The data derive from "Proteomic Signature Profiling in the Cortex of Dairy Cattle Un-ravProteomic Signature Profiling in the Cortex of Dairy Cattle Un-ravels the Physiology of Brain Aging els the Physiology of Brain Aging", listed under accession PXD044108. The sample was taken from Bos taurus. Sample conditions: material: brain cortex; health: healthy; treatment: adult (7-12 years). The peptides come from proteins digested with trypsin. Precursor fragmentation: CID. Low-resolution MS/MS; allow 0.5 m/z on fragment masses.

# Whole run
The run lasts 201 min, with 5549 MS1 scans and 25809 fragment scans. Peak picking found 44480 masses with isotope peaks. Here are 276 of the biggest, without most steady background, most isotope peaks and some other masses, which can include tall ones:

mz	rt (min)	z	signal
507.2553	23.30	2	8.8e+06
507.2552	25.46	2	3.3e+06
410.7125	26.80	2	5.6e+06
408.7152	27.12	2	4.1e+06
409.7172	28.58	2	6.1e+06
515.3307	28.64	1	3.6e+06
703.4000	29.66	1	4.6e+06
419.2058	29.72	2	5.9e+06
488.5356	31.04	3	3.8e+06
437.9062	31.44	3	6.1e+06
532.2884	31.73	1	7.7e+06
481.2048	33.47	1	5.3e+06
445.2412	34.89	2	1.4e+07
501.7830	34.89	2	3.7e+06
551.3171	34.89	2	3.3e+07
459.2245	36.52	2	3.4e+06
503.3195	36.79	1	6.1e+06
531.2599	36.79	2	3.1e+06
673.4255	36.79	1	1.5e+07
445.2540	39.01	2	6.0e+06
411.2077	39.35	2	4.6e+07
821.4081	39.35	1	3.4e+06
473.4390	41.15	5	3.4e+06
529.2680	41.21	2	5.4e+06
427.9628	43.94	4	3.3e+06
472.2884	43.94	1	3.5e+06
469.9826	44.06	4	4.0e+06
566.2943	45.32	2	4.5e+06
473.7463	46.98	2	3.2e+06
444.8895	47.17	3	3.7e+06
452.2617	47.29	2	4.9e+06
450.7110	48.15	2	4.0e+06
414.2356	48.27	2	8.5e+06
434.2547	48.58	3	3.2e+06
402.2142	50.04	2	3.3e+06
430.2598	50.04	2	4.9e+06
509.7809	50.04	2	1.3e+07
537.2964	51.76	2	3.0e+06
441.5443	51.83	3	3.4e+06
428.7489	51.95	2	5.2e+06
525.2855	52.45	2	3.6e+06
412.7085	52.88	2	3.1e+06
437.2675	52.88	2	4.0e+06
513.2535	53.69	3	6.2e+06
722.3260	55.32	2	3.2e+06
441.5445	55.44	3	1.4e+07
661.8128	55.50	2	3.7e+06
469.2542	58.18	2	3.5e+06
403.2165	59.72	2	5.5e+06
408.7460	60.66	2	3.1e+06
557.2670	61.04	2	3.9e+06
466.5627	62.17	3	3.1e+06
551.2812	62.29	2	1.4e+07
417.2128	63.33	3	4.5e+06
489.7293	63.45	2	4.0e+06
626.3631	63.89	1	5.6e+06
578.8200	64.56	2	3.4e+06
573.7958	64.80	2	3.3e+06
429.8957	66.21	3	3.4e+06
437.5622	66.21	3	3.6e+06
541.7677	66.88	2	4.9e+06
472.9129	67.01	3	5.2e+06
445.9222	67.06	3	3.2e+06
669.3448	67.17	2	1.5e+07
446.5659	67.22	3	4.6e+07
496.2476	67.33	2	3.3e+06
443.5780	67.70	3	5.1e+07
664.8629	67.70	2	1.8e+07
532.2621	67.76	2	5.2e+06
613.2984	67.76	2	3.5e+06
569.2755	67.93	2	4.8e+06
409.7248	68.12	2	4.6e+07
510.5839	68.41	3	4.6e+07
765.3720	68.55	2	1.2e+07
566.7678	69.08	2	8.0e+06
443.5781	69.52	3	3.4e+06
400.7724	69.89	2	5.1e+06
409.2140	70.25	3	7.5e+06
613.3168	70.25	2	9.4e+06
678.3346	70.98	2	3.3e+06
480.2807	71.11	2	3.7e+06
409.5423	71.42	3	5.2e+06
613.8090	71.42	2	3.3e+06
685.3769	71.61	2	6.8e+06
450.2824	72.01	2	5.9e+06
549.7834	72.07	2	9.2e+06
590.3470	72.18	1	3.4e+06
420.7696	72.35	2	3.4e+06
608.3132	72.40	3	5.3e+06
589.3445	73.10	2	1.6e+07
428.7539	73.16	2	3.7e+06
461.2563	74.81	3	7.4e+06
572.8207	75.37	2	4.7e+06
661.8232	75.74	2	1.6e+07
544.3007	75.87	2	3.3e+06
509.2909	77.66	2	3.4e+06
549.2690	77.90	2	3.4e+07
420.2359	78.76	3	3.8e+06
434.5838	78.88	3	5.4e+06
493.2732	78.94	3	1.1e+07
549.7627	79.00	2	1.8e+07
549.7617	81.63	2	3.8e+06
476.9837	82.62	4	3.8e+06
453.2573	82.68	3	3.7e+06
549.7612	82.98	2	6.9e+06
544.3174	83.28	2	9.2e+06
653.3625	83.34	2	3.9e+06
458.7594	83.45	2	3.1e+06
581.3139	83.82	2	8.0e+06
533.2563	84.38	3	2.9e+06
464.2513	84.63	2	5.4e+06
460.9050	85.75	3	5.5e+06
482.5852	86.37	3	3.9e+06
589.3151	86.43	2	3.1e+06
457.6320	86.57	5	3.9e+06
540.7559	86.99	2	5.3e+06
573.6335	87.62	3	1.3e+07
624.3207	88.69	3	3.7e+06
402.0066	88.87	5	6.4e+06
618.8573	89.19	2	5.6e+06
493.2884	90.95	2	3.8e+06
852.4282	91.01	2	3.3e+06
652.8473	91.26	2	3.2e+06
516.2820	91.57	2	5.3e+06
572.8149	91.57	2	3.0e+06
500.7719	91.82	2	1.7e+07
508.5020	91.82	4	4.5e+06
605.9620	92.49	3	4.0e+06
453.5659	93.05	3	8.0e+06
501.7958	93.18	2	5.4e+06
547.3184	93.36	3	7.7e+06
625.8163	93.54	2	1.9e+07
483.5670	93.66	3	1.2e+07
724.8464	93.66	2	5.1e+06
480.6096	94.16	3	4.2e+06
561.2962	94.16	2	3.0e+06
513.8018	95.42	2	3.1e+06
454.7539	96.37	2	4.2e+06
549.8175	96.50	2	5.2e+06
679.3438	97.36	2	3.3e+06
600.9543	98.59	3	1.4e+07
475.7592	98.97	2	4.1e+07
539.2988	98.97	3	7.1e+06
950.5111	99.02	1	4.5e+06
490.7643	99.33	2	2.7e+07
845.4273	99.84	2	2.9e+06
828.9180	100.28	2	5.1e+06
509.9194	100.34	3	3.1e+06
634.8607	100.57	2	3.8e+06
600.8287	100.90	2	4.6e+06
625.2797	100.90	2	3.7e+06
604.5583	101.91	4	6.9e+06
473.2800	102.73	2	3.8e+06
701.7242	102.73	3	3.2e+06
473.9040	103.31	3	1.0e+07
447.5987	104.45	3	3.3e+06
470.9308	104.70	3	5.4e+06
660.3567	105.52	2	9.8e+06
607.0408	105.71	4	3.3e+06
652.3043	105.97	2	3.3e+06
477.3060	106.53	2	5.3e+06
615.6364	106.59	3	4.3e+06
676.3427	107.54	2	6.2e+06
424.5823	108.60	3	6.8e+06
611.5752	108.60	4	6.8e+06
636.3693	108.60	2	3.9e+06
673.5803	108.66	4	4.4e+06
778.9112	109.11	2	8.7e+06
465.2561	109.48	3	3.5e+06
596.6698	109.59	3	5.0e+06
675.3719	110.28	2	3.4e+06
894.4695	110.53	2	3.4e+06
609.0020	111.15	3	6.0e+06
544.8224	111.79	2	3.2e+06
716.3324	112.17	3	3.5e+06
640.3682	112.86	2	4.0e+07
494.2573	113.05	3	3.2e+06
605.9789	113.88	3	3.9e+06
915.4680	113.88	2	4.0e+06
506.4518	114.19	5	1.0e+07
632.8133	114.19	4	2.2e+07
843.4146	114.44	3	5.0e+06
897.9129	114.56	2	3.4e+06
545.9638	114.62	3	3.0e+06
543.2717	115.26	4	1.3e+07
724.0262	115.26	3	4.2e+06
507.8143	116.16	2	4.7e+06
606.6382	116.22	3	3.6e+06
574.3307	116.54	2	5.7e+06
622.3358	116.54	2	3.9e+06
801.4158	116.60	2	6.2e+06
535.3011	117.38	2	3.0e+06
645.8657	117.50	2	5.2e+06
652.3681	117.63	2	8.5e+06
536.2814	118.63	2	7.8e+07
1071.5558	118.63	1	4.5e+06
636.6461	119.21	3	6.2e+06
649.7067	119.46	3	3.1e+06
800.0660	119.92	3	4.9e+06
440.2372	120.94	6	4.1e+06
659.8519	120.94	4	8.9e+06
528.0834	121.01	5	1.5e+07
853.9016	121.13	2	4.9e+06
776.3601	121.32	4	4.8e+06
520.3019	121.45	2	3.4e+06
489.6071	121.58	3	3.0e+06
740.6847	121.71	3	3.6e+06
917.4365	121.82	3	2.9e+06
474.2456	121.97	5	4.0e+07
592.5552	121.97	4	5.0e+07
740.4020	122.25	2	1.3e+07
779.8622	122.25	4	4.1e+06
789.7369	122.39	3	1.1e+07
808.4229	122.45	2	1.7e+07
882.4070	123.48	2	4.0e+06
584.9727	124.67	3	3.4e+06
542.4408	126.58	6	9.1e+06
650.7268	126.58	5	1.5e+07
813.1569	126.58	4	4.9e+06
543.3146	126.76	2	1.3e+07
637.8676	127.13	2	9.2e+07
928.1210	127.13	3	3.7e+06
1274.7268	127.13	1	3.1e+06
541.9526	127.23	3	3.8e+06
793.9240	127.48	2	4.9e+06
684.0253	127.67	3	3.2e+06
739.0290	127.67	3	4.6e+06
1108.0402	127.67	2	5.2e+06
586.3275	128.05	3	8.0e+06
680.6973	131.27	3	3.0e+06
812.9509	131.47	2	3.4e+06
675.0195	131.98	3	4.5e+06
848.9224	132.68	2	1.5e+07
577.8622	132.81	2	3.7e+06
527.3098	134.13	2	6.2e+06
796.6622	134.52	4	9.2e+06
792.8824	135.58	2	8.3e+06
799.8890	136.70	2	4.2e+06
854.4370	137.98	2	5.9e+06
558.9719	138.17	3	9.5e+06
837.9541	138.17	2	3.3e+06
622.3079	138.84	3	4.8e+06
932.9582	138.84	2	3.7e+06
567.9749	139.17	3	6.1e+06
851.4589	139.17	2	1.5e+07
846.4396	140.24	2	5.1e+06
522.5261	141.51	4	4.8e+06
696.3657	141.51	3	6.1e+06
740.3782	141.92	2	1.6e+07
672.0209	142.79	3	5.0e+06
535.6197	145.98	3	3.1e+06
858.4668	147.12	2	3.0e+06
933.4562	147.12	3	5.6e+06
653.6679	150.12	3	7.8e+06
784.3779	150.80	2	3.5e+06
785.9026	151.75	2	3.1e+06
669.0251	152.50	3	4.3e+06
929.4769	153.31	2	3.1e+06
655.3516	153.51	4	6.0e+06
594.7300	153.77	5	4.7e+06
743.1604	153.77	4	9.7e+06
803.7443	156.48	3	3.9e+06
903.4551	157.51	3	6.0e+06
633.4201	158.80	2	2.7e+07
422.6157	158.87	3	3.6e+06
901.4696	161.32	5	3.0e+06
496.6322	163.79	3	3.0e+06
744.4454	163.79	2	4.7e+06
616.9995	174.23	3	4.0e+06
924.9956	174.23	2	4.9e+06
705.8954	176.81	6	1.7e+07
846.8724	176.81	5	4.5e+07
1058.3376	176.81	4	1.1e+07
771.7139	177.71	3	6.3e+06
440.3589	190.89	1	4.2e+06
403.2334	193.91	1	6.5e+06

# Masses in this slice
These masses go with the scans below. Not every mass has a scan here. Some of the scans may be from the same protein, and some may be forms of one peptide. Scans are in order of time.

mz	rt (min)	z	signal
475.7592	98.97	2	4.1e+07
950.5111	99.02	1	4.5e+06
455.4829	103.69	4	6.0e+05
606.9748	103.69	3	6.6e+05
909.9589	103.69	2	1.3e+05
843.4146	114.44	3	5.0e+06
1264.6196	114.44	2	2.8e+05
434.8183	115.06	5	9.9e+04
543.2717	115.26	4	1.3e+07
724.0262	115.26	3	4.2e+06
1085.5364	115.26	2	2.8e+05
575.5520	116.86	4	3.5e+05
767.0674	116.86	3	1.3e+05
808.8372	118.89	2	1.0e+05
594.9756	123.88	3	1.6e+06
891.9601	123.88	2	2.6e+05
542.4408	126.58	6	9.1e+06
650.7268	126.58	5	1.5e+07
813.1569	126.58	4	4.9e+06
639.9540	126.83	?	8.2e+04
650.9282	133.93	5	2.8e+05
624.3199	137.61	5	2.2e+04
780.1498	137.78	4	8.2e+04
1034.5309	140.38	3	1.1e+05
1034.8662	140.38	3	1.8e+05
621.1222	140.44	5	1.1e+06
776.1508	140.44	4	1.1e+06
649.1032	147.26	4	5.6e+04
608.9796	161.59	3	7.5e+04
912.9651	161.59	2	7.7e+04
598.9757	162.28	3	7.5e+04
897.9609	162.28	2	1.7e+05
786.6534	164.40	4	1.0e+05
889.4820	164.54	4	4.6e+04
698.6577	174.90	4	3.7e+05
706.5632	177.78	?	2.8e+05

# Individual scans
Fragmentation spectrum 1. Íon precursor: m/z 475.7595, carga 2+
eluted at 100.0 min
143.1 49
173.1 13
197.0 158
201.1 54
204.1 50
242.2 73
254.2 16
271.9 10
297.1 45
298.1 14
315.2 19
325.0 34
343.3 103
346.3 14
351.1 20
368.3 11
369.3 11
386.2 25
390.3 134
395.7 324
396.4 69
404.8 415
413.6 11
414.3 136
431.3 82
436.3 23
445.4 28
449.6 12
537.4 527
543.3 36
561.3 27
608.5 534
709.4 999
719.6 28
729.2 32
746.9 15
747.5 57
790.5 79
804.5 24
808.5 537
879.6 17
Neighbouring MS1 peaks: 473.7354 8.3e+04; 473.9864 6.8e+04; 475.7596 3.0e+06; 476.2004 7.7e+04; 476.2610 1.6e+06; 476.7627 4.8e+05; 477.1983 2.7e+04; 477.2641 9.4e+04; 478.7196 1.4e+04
What each peak is:
b2: 143.1
y2: 204.1
b3: 242.2
b4: 343.3
a5: 386.2
y3: 390.3
y7^2: 404.8
b5: 414.3
y8-18^2: 431.3
y4: 537.4
b6-18: 543.3
b6: 561.3
y5: 608.5
y6: 709.4
b7: 747.5
y7-18: 790.5
b8: 804.5
y7: 808.5
Interpretation: AAVTAFWGK
Estimated confidence: confident, 99%

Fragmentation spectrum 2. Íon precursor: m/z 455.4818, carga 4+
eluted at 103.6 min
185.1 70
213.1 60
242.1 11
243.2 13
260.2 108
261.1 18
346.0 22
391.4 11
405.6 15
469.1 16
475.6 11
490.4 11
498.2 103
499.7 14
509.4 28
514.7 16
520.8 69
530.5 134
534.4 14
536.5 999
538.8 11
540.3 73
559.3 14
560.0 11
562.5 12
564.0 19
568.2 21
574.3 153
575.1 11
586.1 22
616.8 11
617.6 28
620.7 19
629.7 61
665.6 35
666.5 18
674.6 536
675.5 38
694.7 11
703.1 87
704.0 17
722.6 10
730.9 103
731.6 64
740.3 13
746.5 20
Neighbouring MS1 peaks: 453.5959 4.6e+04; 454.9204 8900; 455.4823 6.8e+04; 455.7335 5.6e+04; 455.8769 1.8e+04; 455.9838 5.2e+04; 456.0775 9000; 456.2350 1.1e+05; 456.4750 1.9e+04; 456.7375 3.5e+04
What each peak is:
a2: 185.1
b2: 213.1
y2: 260.2
y13^3: 498.2
y14^3: 536.5
b10^2: 540.3
y15^3: 574.3
y11^2: 629.7
b12^2: 665.6
y12^2: 703.1
Interpretation: VLDSFSNGMKHLDDLK
Estimated confidence: confident, 99%

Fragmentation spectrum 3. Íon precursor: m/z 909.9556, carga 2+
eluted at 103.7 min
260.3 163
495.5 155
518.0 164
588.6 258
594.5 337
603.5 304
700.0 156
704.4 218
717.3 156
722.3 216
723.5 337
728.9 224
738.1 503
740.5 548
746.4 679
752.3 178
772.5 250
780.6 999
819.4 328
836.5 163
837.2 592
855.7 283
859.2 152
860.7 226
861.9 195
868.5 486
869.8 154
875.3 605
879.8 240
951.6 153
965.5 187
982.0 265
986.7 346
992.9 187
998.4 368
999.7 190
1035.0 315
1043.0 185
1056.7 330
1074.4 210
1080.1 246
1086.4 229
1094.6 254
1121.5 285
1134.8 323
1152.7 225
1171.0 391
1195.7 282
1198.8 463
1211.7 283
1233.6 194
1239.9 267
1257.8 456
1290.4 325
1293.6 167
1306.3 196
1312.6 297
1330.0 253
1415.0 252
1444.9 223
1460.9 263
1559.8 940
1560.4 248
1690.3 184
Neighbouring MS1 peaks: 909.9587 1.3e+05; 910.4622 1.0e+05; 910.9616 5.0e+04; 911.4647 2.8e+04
What each peak is:
y2: 260.3
y5: 603.5
y6: 740.5
b7-17 or y13^2: 746.4
b14^2: 780.6
b15^2: 837.2
y15^2: 860.7
y7: 868.5
b9: 951.6
y8: 999.7
y9: 1056.7
y10-18: 1152.7
y11: 1257.8
b14: 1559.8
Interpretation: VLDSFSNGMKHLDDLK
Estimated confidence: confident, 99%

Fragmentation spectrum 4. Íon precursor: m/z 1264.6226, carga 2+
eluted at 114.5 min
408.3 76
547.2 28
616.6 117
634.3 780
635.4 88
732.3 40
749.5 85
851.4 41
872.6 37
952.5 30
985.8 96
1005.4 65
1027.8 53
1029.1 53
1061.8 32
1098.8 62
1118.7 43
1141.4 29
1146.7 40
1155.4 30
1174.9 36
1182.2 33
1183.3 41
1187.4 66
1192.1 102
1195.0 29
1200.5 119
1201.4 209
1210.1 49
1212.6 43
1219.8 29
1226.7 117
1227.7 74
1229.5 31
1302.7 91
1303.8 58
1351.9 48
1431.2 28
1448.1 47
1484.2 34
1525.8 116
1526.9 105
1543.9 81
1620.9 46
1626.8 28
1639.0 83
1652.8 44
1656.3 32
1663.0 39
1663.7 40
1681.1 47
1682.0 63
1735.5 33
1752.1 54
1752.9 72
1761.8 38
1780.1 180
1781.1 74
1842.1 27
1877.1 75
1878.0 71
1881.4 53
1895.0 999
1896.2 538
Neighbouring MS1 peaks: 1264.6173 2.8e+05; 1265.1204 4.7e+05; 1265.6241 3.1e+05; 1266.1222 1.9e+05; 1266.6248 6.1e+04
What each peak is:
y3: 408.3
y5: 634.3
y5 isotope: 635.4
y6-17: 732.3
y6: 749.5
b9-18: 872.6
y8: 985.8
b10: 1027.8
y9: 1098.8
y10: 1226.7
y10 isotope: 1227.7
b12: 1302.7
b12 isotope: 1303.8
b14-18: 1525.8
b14: 1543.9
y13-18: 1620.9
y13: 1639.0
b15-18: 1663.0
b15: 1681.1
b16: 1780.1
b16 isotope: 1781.1
b17-18: 1877.1
b17: 1895.0
b17 isotope: 1896.2
Interpretation: GTFAALSELHC[+57.0215]DKLHVDPENFK
Estimated confidence: confident, 99%

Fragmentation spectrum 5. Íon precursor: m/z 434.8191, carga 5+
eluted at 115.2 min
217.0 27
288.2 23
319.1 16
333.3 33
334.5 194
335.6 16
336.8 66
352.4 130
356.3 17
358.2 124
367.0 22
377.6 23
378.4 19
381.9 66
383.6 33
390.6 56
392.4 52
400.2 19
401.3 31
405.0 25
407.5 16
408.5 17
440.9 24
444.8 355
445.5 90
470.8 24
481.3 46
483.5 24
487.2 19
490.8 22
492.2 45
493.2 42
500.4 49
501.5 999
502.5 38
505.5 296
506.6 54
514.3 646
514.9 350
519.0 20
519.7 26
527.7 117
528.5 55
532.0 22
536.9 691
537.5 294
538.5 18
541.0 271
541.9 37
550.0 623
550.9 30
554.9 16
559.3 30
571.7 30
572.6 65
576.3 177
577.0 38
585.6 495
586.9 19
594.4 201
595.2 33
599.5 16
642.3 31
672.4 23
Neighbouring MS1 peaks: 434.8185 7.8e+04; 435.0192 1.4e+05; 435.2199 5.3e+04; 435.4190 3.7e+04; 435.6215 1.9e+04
What each peak is:
y9^3: 358.2
y7^2: 444.8
b4: 481.3
y8^2: 501.5
b9-18^2: 505.5
b9^2: 514.3
y9-18^2: 527.7
y9^2: 536.9
b10-18^2 or y4-18: 541.0
b10^2: 550.0
y4: 559.3
b5-18 or b11-18^2: 576.3
b11^2: 585.6
b5: 594.4
b5 isotope: 595.2
y5: 672.4
Interpretation: HLDDLKGTFAALSELHC[+57.0215]DK
Estimated confidence: confident, 99%

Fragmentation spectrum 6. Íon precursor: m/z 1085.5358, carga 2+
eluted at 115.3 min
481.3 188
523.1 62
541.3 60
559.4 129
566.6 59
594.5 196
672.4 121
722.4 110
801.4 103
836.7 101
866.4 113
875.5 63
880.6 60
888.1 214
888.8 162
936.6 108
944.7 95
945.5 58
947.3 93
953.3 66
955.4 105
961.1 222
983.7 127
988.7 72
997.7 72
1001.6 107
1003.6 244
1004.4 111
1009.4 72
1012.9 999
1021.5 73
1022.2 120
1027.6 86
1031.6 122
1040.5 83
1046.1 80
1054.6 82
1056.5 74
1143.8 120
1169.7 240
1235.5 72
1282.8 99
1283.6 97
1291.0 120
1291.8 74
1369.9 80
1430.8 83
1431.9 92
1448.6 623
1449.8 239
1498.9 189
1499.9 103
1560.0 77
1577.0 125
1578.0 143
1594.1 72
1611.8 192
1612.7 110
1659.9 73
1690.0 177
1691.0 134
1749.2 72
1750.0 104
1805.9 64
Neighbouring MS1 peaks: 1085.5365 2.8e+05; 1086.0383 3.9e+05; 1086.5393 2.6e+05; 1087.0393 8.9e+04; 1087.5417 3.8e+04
The same neutral mass as scan 5, in a different charge state and at about the same time. Shared peaks include that scan's b4, b5, y4 and y5.
What each peak is:
b4: 481.3
y4: 559.4
a5: 566.6
b5: 594.5
y5: 672.4
b6: 722.4
y6: 801.4
b8: 880.6
b17^2: 955.4
y8: 1001.6
b18^2: 1012.9
b9: 1027.6
y9-18: 1054.6
y10: 1143.8
b11: 1169.7
b12: 1282.8
b12 isotope: 1283.6
b13: 1369.9
y13-18: 1430.8
y13-17: 1431.9
y13: 1448.6
y13 isotope: 1449.8
b14: 1498.9
b14 isotope: 1499.9
y14-17: 1560.0
y14: 1577.0
y14 isotope: 1578.0
b15-18: 1594.1
b15: 1611.8
b15 isotope: 1612.7
y15: 1690.0
y15 isotope: 1691.0
b16: 1749.2
Interpretation: HLDDLKGTFAALSELHC[+57.0215]DK
Estimated confidence: confident, 99%

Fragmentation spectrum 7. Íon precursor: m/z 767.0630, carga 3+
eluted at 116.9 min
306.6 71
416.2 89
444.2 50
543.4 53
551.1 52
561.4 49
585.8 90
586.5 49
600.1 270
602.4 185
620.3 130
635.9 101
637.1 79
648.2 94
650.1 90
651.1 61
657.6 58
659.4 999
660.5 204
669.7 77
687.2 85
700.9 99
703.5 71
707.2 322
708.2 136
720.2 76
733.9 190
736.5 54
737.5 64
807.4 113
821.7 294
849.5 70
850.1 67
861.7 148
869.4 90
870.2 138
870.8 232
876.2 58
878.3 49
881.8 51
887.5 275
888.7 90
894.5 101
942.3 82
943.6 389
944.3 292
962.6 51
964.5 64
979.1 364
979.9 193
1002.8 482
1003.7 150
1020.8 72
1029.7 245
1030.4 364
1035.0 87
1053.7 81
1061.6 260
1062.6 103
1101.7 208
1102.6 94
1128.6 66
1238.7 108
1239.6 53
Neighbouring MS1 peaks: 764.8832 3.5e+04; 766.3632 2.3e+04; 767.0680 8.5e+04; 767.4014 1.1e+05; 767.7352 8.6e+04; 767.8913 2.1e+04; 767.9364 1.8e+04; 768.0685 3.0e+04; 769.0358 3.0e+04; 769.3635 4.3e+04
What each peak is:
y9^2: 444.2
b6-18: 543.4
b6: 561.4
b17^3: 585.8
b11^2: 600.1
y6: 602.4
y7: 659.4
y7 isotope: 660.5
y13^2: 669.7
b13^2: 707.2
y14^2: 733.9
b16^2: 849.5
y16^2: 870.2
y9: 887.5
y17^2: 943.6
b9: 962.6
y18^2: 979.1
y10: 1002.8
y10 isotope: 1003.7
y19^2: 1029.7
b10: 1061.6
b10 isotope: 1062.6
y11: 1101.7
y11 isotope: 1102.6
y12: 1238.7
y12 isotope: 1239.6
Interpretation: AAVTAFWSKVHVDEVGGEALGR
Estimated confidence: fairly confident, 90%

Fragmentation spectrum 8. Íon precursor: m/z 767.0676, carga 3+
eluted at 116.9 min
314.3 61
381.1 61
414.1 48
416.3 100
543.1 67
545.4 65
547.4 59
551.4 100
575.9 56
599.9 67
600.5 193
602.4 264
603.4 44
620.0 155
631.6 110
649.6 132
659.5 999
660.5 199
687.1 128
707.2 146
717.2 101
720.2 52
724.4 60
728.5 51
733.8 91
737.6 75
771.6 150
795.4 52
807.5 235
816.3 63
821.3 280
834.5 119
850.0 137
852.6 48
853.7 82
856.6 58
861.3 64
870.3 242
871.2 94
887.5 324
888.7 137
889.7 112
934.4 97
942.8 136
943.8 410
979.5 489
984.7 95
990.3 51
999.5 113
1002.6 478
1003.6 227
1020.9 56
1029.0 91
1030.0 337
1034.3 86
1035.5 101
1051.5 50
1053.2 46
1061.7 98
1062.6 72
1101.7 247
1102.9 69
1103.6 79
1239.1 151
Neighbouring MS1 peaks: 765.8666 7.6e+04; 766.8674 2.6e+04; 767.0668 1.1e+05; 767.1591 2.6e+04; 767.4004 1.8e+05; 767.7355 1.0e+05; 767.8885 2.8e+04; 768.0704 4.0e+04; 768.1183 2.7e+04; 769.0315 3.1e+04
Same precursor as scan 7 and at about the same time. The peaks in common include that scan's y9, y10, y11, y14^2, y16^2, y17^2, y18^2 and y19^2.
What each peak is:
y4: 416.3
y5: 545.4
y11^2: 551.4
b11^2: 599.9
y6: 602.4
y6 isotope: 603.4
y12^2: 620.0
b12^2: 649.6
y7: 659.5
y7 isotope: 660.5
y19^3: 687.1
b13^2: 707.2
y14^2: 733.8
b14^2: 771.6
b15^2: 821.3
b8: 834.5
y16^2: 870.3
y9: 887.5
b18^2: 942.8
y17^2: 943.8
y18^2: 979.5
y10: 1002.6
y10 isotope: 1003.6
y19^2: 1030.0
b10: 1061.7
b10 isotope: 1062.6
y11: 1101.7
y11 isotope: 1102.9
Interpretation: AAVTAFWSKVHVDEVGGEALGR
Estimated confidence: confident, 99%

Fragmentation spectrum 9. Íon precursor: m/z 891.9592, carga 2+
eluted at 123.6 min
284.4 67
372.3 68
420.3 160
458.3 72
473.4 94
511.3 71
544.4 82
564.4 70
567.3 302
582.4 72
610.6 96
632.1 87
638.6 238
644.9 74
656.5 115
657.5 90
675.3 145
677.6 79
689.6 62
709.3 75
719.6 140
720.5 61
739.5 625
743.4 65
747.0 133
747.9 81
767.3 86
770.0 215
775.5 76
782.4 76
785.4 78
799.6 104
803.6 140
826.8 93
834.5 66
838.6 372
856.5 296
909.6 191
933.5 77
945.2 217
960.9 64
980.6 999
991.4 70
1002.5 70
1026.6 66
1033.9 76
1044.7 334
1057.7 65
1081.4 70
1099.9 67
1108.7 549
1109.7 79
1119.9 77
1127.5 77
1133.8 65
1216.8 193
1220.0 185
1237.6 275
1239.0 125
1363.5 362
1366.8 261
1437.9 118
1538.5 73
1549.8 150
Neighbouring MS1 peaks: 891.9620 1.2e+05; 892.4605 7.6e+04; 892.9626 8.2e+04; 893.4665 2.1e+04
What each peak is:
y3: 420.3
b9^2: 473.4
y4: 567.3
y11-18^2: 610.6
y5: 638.6
b6: 675.3
y13^2: 719.6
y6: 739.5
y14^2: 770.0
a7: 775.5
b7-18: 785.4
b7: 803.6
y15^2: 826.8
y7: 838.6
b8-18: 856.5
y8: 909.6
y9: 980.6
b10-18: 1026.6
b10: 1044.7
y10: 1108.7
y10 isotope: 1109.7
b11-18: 1127.5
b12: 1216.8
y11: 1237.6
b13: 1363.5
y12: 1366.8
y13: 1437.9
b14: 1549.8
Interpretation: MLTAEEKAAVTAFWSK
Estimated confidence: confident, 99%

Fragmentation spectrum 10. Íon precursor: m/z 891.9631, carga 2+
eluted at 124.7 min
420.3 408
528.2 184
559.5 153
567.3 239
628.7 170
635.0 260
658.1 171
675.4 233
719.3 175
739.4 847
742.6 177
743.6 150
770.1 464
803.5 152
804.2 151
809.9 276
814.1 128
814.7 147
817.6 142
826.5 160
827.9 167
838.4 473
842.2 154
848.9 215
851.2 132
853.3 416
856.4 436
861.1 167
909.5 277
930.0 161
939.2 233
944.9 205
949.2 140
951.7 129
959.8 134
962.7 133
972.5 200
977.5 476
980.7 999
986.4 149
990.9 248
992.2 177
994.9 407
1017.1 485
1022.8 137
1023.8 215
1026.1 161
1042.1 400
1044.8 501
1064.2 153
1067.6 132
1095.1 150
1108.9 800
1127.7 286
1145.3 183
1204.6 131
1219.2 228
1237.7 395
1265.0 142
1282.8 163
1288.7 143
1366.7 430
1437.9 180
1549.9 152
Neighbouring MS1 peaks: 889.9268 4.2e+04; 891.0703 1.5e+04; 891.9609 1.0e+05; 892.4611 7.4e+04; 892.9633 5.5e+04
Same precursor as scan 9. Shared peaks include scan 9's y7, y8, y9, y11, y12, y13, y14^2 and y15^2.
What each peak is:
y3: 420.3
b5-18: 528.2
y4: 567.3
b6: 675.4
y6: 739.4
y14^2: 770.1
b7: 803.5
y15^2: 826.5
y7: 838.4
y8: 909.5
y9: 980.7
b11-18: 1127.7
y11: 1237.7
y12: 1366.7
y13: 1437.9
b14: 1549.9
Interpretation: MLTAEEKAAVTAFWSK
Estimated confidence: confident, 99%

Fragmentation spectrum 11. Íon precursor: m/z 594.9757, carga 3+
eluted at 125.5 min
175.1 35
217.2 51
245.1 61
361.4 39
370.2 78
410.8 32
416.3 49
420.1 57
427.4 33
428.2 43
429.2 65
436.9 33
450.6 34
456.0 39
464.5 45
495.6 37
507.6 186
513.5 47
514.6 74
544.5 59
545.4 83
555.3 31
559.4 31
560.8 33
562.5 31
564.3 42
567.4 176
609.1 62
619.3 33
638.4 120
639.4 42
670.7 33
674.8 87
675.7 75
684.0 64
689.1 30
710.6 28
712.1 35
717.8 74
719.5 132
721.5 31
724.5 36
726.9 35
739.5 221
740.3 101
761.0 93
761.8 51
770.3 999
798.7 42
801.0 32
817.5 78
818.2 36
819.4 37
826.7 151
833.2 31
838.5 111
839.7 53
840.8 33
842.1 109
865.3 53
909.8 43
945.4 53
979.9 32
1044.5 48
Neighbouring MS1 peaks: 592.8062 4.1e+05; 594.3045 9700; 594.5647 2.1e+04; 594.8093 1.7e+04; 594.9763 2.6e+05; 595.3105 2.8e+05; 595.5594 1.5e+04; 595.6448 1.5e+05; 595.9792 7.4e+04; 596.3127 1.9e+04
Same neutral mass as scan 9, in a different charge state, but 2 min later. Shared peaks include that scan's b10, y4, y5, y6, y7, y13^2, y14^2 and y15^2.
What each peak is:
b2: 245.1
y4: 567.4
b12^2: 609.1
y5: 638.4
y5 isotope: 639.4
y12^2: 684.0
y13^2: 719.5
y6-18: 721.5
y6: 739.5
y6 isotope: 740.3
y14-18^2: 761.0
y14^2: 770.3
y15^2: 826.7
y7: 838.5
y7 isotope: 839.7
b10: 1044.5
Interpretation: MLTAEEKAAVTAFWSK
Estimated confidence: confident, 99%

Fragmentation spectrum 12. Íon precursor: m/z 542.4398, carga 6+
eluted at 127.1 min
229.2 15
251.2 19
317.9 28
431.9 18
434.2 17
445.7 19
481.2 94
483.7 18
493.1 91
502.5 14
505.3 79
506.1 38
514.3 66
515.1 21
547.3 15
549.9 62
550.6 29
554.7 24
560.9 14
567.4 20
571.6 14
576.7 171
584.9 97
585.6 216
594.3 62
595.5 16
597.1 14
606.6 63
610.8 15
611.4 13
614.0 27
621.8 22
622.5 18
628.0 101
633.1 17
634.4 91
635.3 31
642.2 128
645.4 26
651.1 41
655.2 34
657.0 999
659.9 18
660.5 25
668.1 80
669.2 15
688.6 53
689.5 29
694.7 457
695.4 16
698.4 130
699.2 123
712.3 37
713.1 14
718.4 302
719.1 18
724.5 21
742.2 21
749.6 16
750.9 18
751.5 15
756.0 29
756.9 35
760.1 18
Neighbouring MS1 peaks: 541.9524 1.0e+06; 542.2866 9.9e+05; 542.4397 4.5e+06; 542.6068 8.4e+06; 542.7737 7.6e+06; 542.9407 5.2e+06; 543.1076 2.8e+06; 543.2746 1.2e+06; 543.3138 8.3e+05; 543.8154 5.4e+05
Relative to scan 5, the neutral mass is about 1079.54 Da heavier. Recurring here: scan 5's b4, b5 and b11^2.
What each peak is:
b4: 481.2
y14^3: 584.9
b11^2: 585.6
b5: 594.3
b5 isotope: 595.5
y15^3: 628.0
y5: 634.4
y5 isotope: 635.3
b12^2: 642.2
y16^3: 657.0
y17^3: 694.7
y18^3 or b19^3: 718.4
Interpretation: HLDDLKGTFAALSELHC[+57.0215]DKLHVDPENFK
Estimated confidence: confident, 99%

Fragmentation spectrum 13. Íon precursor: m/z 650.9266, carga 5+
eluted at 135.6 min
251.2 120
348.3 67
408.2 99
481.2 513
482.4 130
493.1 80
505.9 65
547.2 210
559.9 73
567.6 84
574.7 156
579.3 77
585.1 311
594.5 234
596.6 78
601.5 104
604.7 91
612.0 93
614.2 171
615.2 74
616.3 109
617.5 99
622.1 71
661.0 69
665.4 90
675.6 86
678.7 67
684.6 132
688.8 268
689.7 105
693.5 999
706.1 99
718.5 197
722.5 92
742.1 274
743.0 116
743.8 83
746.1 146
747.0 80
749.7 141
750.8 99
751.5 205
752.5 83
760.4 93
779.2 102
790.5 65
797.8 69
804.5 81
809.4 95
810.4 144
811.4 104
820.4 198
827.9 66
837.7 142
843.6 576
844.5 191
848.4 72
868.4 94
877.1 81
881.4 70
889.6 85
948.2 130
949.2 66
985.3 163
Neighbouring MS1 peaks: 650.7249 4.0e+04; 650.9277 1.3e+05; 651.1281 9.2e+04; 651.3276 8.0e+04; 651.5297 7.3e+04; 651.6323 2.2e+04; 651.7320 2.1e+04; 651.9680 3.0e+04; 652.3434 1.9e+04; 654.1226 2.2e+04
What each peak is:
b2: 251.2
b3-18: 348.3
y3: 408.2
b4: 481.2
b4 isotope: 482.4
y14^3 or b11^2: 585.1
b5: 594.5
y5-18: 616.3
b6: 722.5
y12^2 or a7: 751.5
y22^3: 843.6
y7: 848.4
Interpretation: HLDDLKGTFAALSELHC[+57.0215]DKLHVDPENFK as its M+1 isotope
Estimated confidence: tentative, 55%

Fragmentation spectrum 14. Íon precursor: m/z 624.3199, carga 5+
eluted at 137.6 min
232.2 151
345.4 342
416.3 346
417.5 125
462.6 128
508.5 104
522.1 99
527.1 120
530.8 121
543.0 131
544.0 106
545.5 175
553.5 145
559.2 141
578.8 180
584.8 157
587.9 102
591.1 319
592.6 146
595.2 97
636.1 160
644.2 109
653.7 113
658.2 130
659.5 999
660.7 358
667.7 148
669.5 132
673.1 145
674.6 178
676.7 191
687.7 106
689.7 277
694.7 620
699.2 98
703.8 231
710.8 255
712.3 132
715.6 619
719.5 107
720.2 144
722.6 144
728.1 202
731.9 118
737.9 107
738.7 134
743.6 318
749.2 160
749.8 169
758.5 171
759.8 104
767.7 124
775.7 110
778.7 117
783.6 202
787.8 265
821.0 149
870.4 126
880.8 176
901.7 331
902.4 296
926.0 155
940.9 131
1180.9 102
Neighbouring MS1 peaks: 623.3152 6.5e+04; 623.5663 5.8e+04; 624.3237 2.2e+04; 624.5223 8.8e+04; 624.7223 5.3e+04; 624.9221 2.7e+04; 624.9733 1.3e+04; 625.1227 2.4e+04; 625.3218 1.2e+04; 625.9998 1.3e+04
Compared with scan 8, the neutral mass is about 818.38 Da heavier. Shared peaks include scan 8's y4, y5 and y7. Shifted by that mass, divided by the ion's charge: scan 8's b14^2 to 1180.9 (b21^2 here).
What each peak is:
y2: 232.2
y3: 345.4
y4: 416.3
y5: 545.5
y7: 659.5
y7 isotope: 660.7
y13^2: 669.5
y21^3: 743.6
y8: 758.5
b14^2: 783.6
b25^3: 901.7
b17^2: 940.9
b21^2: 1180.9
Interpretation: M[+15.9949]LTAEEKAAVTAFWSKVHVDEVGGEALGR
Estimated confidence: confident, 98%

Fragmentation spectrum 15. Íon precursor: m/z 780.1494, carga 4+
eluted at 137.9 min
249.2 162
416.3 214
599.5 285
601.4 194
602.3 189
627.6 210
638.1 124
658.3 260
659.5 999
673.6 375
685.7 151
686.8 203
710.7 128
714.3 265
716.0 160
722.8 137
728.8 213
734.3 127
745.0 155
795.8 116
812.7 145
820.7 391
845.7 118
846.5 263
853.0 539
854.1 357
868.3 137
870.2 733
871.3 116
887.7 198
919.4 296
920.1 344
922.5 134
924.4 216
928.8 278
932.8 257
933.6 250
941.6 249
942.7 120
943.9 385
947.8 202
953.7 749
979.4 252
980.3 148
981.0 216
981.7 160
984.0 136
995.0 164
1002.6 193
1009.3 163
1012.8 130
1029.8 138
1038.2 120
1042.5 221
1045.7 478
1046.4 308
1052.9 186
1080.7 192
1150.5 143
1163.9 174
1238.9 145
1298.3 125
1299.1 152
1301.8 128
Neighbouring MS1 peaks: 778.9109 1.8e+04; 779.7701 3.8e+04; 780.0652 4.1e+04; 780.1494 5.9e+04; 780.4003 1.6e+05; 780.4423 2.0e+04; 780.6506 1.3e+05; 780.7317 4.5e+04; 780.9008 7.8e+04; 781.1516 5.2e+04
Against scan 8, this peptide measures about 818.39 Da heavier. Shared peaks include scan 8's y7, y9, y10, y16^2, y17^2, y18^2, y19^2 and y19^3. Moved by the same mass, divided by the ion's charge: scan 8's b11^2 to 1009.3 (b18^2 here).
What each peak is:
y4: 416.3
b17^3: 627.6
y7: 659.5
y19^3: 686.8
b22^3: 820.7
y24^3: 853.0
y16^2: 870.2
y9: 887.7
y17^2: 943.9
y18^2: 979.4
y10: 1002.6
b18^2: 1009.3
y19^2: 1029.8
b10-18: 1042.5
y22^2: 1150.5
Interpretation: M[+15.9949]LTAEEKAAVTAFWSKVHVDEVGGEALGR
Estimated confidence: confident, 99%

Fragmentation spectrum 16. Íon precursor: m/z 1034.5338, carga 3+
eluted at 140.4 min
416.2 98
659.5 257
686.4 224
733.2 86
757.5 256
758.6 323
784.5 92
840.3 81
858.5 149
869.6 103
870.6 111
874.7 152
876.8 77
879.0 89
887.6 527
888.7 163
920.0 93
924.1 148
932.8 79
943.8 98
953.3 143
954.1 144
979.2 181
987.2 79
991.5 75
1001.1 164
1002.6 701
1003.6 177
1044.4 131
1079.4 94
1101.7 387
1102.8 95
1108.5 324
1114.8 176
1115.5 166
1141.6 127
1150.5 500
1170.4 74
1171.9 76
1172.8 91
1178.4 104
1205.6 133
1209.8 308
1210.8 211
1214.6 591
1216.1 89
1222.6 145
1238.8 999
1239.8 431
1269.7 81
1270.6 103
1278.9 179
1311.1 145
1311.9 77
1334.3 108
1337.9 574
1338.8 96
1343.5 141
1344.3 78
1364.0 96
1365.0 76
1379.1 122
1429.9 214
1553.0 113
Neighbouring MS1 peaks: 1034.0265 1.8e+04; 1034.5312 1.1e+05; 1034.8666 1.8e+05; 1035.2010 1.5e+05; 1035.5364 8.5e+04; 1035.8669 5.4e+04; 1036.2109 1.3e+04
Compared with scan 14, the neutral mass is about 15.98 Da lighter. Shared peaks include that scan's y7 and y8. Shifted by that mass, divided by the ion's charge: scan 14's b17^2 to 932.8, b21^2 to 1172.8.
What each peak is:
y7: 659.5
y8: 758.6
y9-18: 869.6
y9: 887.6
y9 isotope: 888.7
b17^2: 932.8
y17^2: 943.8
y18^2: 979.2
b18^2: 1001.1
y10: 1002.6
y10 isotope: 1003.6
y20^2: 1079.4
y11: 1101.7
y11 isotope: 1102.8
b20^2: 1108.5
y21^2: 1114.8
y22^2: 1150.5
b21^2: 1172.8
y23^2: 1214.6
b22^2: 1222.6
y12: 1238.8
y12 isotope: 1239.8
y24^2: 1278.9
y13: 1337.9
y13 isotope: 1338.8
y25^2: 1343.5
y26^2: 1379.1
y15: 1553.0
Interpretation: MLTAEEKAAVTAFWSKVHVDEVGGEALGR
Estimated confidence: confident, 99%

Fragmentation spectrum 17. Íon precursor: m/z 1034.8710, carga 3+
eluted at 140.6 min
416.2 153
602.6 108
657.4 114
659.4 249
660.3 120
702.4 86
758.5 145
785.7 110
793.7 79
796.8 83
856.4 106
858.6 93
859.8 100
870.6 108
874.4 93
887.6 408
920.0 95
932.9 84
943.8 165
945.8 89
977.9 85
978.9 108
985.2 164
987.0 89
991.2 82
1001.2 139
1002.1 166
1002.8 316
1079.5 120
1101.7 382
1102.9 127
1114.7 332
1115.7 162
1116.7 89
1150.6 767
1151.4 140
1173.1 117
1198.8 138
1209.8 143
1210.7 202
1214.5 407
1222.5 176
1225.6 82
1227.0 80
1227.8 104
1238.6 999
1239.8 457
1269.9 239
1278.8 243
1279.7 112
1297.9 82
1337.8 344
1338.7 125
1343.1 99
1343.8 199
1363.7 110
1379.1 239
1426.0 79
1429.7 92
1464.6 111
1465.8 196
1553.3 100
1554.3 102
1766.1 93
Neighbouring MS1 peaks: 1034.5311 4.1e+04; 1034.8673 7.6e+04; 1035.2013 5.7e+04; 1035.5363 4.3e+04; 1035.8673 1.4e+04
What each peak is:
y4: 416.2
y6: 602.6
b6-18: 657.4
y7: 659.4
y7 isotope: 660.3
y8: 758.5
b8-18: 856.4
b8: 874.4
y9: 887.6
b17^2: 932.9
y17^2: 943.8
y18^2: 978.9
y28^3: 991.2
b18^2: 1001.2
y10: 1002.8
y20^2: 1079.5
y11: 1101.7
y11 isotope: 1102.9
y21^2: 1114.7
y22^2: 1150.6
y23^2: 1214.5
b22^2: 1222.5
y12: 1238.6
y12 isotope: 1239.8
y24^2: 1278.8
y13: 1337.8
y13 isotope: 1338.7
b13: 1363.7
y26^2 or b26^2: 1379.1
y27^2: 1429.7
b28^2: 1464.6
y14: 1465.8
Interpretation: MLTAEEKAAVTAFWSKVHVDEVGGEALGR as its M+1 isotope
Estimated confidence: confident, 99%

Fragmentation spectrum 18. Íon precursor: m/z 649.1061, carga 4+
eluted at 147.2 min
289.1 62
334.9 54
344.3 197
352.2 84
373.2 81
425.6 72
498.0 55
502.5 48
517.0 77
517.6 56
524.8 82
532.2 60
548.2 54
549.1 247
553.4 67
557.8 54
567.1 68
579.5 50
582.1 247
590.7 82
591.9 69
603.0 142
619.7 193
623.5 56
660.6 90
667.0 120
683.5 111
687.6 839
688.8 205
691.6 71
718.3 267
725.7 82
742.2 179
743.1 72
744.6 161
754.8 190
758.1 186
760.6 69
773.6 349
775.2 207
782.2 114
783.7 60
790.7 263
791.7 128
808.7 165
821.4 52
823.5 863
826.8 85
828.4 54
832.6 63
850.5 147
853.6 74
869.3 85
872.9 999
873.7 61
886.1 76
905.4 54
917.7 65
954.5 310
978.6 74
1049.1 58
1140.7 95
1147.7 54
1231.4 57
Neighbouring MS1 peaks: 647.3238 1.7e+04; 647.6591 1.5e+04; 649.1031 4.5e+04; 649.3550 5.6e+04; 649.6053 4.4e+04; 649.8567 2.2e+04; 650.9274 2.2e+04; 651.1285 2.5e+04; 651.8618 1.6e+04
What each peak is:
y5^2: 344.3
y8^2: 524.8
b16^3: 549.1
b17^3 or b12^2: 582.1
b13^2: 660.6
y5: 687.6
b7-18: 718.3
y12^2: 744.6
b15^2: 773.6
y6: 850.5
b17^2: 872.9
b18^2: 954.5
Interpretation: VHVDEVGGEALGRLLVVYPWTQR
Estimated confidence: confident, 99%

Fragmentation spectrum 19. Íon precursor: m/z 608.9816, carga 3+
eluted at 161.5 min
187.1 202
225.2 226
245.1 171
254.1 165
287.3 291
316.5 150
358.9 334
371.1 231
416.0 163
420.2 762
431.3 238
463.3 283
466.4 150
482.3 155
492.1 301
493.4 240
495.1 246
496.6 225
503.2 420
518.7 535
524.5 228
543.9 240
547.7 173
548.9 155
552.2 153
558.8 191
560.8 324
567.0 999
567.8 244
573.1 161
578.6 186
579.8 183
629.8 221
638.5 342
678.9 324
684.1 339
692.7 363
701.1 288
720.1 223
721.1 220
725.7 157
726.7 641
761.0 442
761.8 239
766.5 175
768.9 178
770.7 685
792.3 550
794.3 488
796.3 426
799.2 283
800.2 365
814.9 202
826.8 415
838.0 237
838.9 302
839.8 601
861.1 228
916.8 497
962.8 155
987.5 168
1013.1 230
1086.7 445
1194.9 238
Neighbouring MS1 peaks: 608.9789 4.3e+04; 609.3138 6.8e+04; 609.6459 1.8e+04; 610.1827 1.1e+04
Against scan 10, this peptide measures about 42.01 Da heavier. The peaks in common include scan 10's y3, y7 and y15^2.
What each peak is:
b2: 287.3
y3: 420.2
b10^2: 543.9
y5: 638.5
y12^2: 684.1
b14^2: 796.3
y15^2: 826.8
y7: 838.9
b9: 987.5
b10: 1086.7
Interpretation: [+42.0106]-MLTAEEKAAVTAFWSK
Estimated confidence: confident, 99%

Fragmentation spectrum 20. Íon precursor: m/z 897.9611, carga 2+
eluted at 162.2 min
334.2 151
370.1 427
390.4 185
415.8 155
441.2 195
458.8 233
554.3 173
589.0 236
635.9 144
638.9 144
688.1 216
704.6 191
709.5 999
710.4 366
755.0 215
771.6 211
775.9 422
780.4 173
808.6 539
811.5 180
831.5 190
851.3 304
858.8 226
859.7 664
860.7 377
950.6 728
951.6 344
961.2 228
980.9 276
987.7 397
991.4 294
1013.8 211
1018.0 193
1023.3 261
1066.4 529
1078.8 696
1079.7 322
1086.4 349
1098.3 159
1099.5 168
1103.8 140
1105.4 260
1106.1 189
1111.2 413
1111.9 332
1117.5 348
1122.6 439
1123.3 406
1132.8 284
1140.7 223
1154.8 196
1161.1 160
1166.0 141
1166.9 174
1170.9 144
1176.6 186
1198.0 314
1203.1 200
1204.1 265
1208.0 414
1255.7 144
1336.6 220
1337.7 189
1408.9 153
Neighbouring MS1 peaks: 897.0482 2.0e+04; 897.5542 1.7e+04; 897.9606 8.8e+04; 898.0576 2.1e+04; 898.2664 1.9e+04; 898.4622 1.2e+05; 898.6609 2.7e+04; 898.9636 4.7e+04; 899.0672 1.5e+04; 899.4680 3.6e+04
Compared with scan 1, the neutral mass is about 844.40 Da heavier. The peaks in common include that scan's y3, y6 and y7. Shifted by that mass: scan 1's b2 to 987.7 (b9 here).
What each peak is:
y3: 390.4
b4-18: 441.2
y13^2: 704.6
y6: 709.5
y6 isotope: 710.4
y14^2: 755.0
y7: 808.6
y15^2: 811.5
y9: 950.6
y9 isotope: 951.6
b9: 987.7
y10: 1078.8
y10 isotope: 1079.7
y11: 1208.0
y12: 1336.6
y12 isotope: 1337.7
Interpretation: [+42.0106]-MLTAEEKAAVTAFWGK
Estimated confidence: confident, 99%

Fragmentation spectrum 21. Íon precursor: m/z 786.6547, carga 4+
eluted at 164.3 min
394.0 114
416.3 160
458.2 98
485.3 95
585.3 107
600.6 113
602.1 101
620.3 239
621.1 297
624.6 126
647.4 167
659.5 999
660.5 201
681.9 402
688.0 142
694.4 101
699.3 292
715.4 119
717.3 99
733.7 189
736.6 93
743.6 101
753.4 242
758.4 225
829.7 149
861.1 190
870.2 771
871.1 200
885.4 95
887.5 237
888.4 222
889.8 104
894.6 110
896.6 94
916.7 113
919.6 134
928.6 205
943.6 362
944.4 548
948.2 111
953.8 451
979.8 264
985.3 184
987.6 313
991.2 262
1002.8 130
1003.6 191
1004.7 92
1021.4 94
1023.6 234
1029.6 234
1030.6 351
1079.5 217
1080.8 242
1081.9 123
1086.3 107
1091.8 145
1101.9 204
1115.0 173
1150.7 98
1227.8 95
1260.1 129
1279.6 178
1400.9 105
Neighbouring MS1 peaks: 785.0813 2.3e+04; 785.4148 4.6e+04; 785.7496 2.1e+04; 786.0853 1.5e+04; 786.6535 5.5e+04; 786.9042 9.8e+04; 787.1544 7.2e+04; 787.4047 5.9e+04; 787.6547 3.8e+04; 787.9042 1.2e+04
Compared with scan 16, this peptide measures about 42.01 Da heavier. Shared peaks include scan 16's y7, y8, y9, y10, y17^2, y20^2 and y21^2. Shifted by that mass, divided by the ion's charge: that scan's b17^2 to 953.8.
What each peak is:
y4: 416.3
y7: 659.5
y7 isotope: 660.5
b18^3: 681.9
b6: 717.3
y14^2: 733.7
b20^3: 753.4
y8: 758.4
y16^2: 870.2
y9: 887.5
b8: 916.7
y17^2: 943.6
b17-18^2: 944.4
b17^2: 953.8
b9: 987.6
y10: 1002.8
y19^2: 1029.6
y20^2: 1079.5
y21^2: 1115.0
Interpretation: [+42.0106]-MLTAEEKAAVTAFWSKVHVDEVGGEALGR
Estimated confidence: confident, 99%

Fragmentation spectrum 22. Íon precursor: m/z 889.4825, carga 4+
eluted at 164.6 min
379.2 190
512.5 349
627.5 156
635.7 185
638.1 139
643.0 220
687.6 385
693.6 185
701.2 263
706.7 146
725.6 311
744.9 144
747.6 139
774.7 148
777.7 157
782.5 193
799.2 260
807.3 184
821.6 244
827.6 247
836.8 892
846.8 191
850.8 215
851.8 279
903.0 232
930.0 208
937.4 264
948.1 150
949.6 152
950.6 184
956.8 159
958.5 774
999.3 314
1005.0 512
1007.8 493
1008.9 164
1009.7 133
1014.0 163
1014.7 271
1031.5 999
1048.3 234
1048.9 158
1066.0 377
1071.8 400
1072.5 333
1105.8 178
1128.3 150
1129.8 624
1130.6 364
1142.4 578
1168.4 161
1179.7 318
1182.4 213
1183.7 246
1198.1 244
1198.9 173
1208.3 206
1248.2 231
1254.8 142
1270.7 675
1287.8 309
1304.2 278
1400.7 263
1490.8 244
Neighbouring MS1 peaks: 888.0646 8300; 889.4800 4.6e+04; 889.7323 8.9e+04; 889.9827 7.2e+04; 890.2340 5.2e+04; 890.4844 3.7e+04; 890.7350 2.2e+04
What each peak is:
y10^2: 638.1
y5: 687.6
b24^3 or y14^2: 836.8
y16^2: 930.0
y7: 949.6
y17^2: 958.5
y18^2: 1007.8
y27^3 or y8: 1048.3
y19^2: 1072.5
y20^2: 1129.8
b23^2: 1198.1
b25^2: 1304.2
Interpretation: AAVTAFWSKVHVDEVGGEALGRLLVVYPWTQR
Estimated confidence: confident, 99%

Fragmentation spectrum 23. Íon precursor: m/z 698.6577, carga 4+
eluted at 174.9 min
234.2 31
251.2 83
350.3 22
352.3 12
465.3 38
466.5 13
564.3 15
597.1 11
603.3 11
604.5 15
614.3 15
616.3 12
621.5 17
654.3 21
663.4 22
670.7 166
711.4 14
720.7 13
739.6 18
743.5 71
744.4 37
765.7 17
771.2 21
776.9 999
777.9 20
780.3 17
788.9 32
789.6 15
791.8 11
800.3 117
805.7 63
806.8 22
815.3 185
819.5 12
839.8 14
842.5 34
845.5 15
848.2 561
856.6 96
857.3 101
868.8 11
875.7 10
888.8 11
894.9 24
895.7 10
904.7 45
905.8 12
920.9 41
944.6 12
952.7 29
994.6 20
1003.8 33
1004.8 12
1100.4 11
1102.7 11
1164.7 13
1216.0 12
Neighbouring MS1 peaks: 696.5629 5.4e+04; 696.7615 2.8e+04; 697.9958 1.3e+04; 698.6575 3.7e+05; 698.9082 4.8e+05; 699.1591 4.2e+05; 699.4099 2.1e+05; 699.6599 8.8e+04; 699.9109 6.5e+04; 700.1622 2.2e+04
What each peak is:
b2: 251.2
b3: 350.3
b11^2: 654.3
y14^2: 743.5
y21^3 or b21^3: 776.9
b14^2: 788.9
y15^2: 800.3
y22^3: 815.3
y23^3: 848.2
y16^2: 856.6
y8: 904.7
y8 isotope: 905.8
y17^2: 920.9
b8: 952.7
y9: 1003.8
y9 isotope: 1004.8
Interpretation: LHVDPENFKLLGNVLVVVLARNFGK
Estimated confidence: confident, 99%

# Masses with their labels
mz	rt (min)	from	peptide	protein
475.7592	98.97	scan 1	AAVTAFWGK	HBB (or a close relative)
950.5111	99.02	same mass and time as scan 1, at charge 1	AAVTAFWGK	HBB (or a close relative)
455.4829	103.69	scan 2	VLDSFSNGMKHLDDLK	HBB (or a close relative)
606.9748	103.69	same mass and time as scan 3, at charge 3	VLDSFSNGMKHLDDLK	HBB (or a close relative)
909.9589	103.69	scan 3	VLDSFSNGMKHLDDLK	HBB (or a close relative)
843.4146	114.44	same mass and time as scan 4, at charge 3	GTFAALSELHC[+57.0215]DKLHVDPENFK	HBB (or a close relative)
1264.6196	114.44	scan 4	GTFAALSELHC[+57.0215]DKLHVDPENFK	HBB (or a close relative)
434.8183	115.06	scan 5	HLDDLKGTFAALSELHC[+57.0215]DK	HBB (or a close relative)
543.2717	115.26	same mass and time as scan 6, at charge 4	HLDDLKGTFAALSELHC[+57.0215]DK	HBB (or a close relative)
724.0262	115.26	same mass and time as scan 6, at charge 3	HLDDLKGTFAALSELHC[+57.0215]DK	HBB (or a close relative)
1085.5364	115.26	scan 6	HLDDLKGTFAALSELHC[+57.0215]DK	HBB (or a close relative)
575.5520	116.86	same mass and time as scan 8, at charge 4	AAVTAFWSKVHVDEVGGEALGR	a variant or close relative of HBB
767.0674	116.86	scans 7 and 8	AAVTAFWSKVHVDEVGGEALGR	a variant or close relative of HBB
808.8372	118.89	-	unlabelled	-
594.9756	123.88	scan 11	MLTAEEKAAVTAFWSK	a variant or close relative of HBB
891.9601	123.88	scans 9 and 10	MLTAEEKAAVTAFWSK	a variant or close relative of HBB
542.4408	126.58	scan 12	HLDDLKGTFAALSELHC[+57.0215]DKLHVDPENFK	HBB (or a close relative)
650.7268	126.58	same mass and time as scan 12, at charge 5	HLDDLKGTFAALSELHC[+57.0215]DKLHVDPENFK	HBB (or a close relative)
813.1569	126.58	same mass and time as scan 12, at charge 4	HLDDLKGTFAALSELHC[+57.0215]DKLHVDPENFK	HBB (or a close relative)
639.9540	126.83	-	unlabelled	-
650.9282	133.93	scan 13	HLDDLKGTFAALSELHC[+57.0215]DKLHVDPENFK as its M+1 isotope (uncertain)	HBB (or a close relative), if the peptide is right
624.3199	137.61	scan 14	M[+15.9949]LTAEEKAAVTAFWSKVHVDEVGGEALGR	a variant or close relative of HBB
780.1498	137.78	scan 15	M[+15.9949]LTAEEKAAVTAFWSKVHVDEVGGEALGR	a variant or close relative of HBB
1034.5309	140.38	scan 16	MLTAEEKAAVTAFWSKVHVDEVGGEALGR	a variant or close relative of HBB
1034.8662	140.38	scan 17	MLTAEEKAAVTAFWSKVHVDEVGGEALGR as its M+1 isotope	a variant or close relative of HBB
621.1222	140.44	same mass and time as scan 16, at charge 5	MLTAEEKAAVTAFWSKVHVDEVGGEALGR	a variant or close relative of HBB
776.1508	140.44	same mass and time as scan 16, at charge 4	MLTAEEKAAVTAFWSKVHVDEVGGEALGR	a variant or close relative of HBB
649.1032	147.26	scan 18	VHVDEVGGEALGRLLVVYPWTQR	a variant or close relative of HBB
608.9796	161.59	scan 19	[+42.0106]-MLTAEEKAAVTAFWSK	a variant or close relative of HBB
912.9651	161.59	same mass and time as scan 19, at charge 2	[+42.0106]-MLTAEEKAAVTAFWSK	a variant or close relative of HBB
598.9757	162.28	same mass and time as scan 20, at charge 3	[+42.0106]-MLTAEEKAAVTAFWGK	HBB (or a close relative)
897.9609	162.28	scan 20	[+42.0106]-MLTAEEKAAVTAFWGK	HBB (or a close relative)
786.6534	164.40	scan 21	[+42.0106]-MLTAEEKAAVTAFWSKVHVDEVGGEALGR	a variant or close relative of HBB
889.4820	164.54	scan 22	AAVTAFWSKVHVDEVGGEALGRLLVVYPWTQR	a variant or close relative of HBB
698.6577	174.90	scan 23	LHVDPENFKLLGNVLVVVLARNFGK	HBB (or a close relative)
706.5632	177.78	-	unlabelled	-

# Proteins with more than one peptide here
- Scans 1, 2, 3, 4, 5, 6, 7, 8, 9, 10, 11, 12, 14, 15, 16, 17, 18, 19, 20, 21, 22 and 23: 12 peptides of Hemoglobin subunit beta (HBB, P02070) or of its close relatives. Scan 13 may belong here too.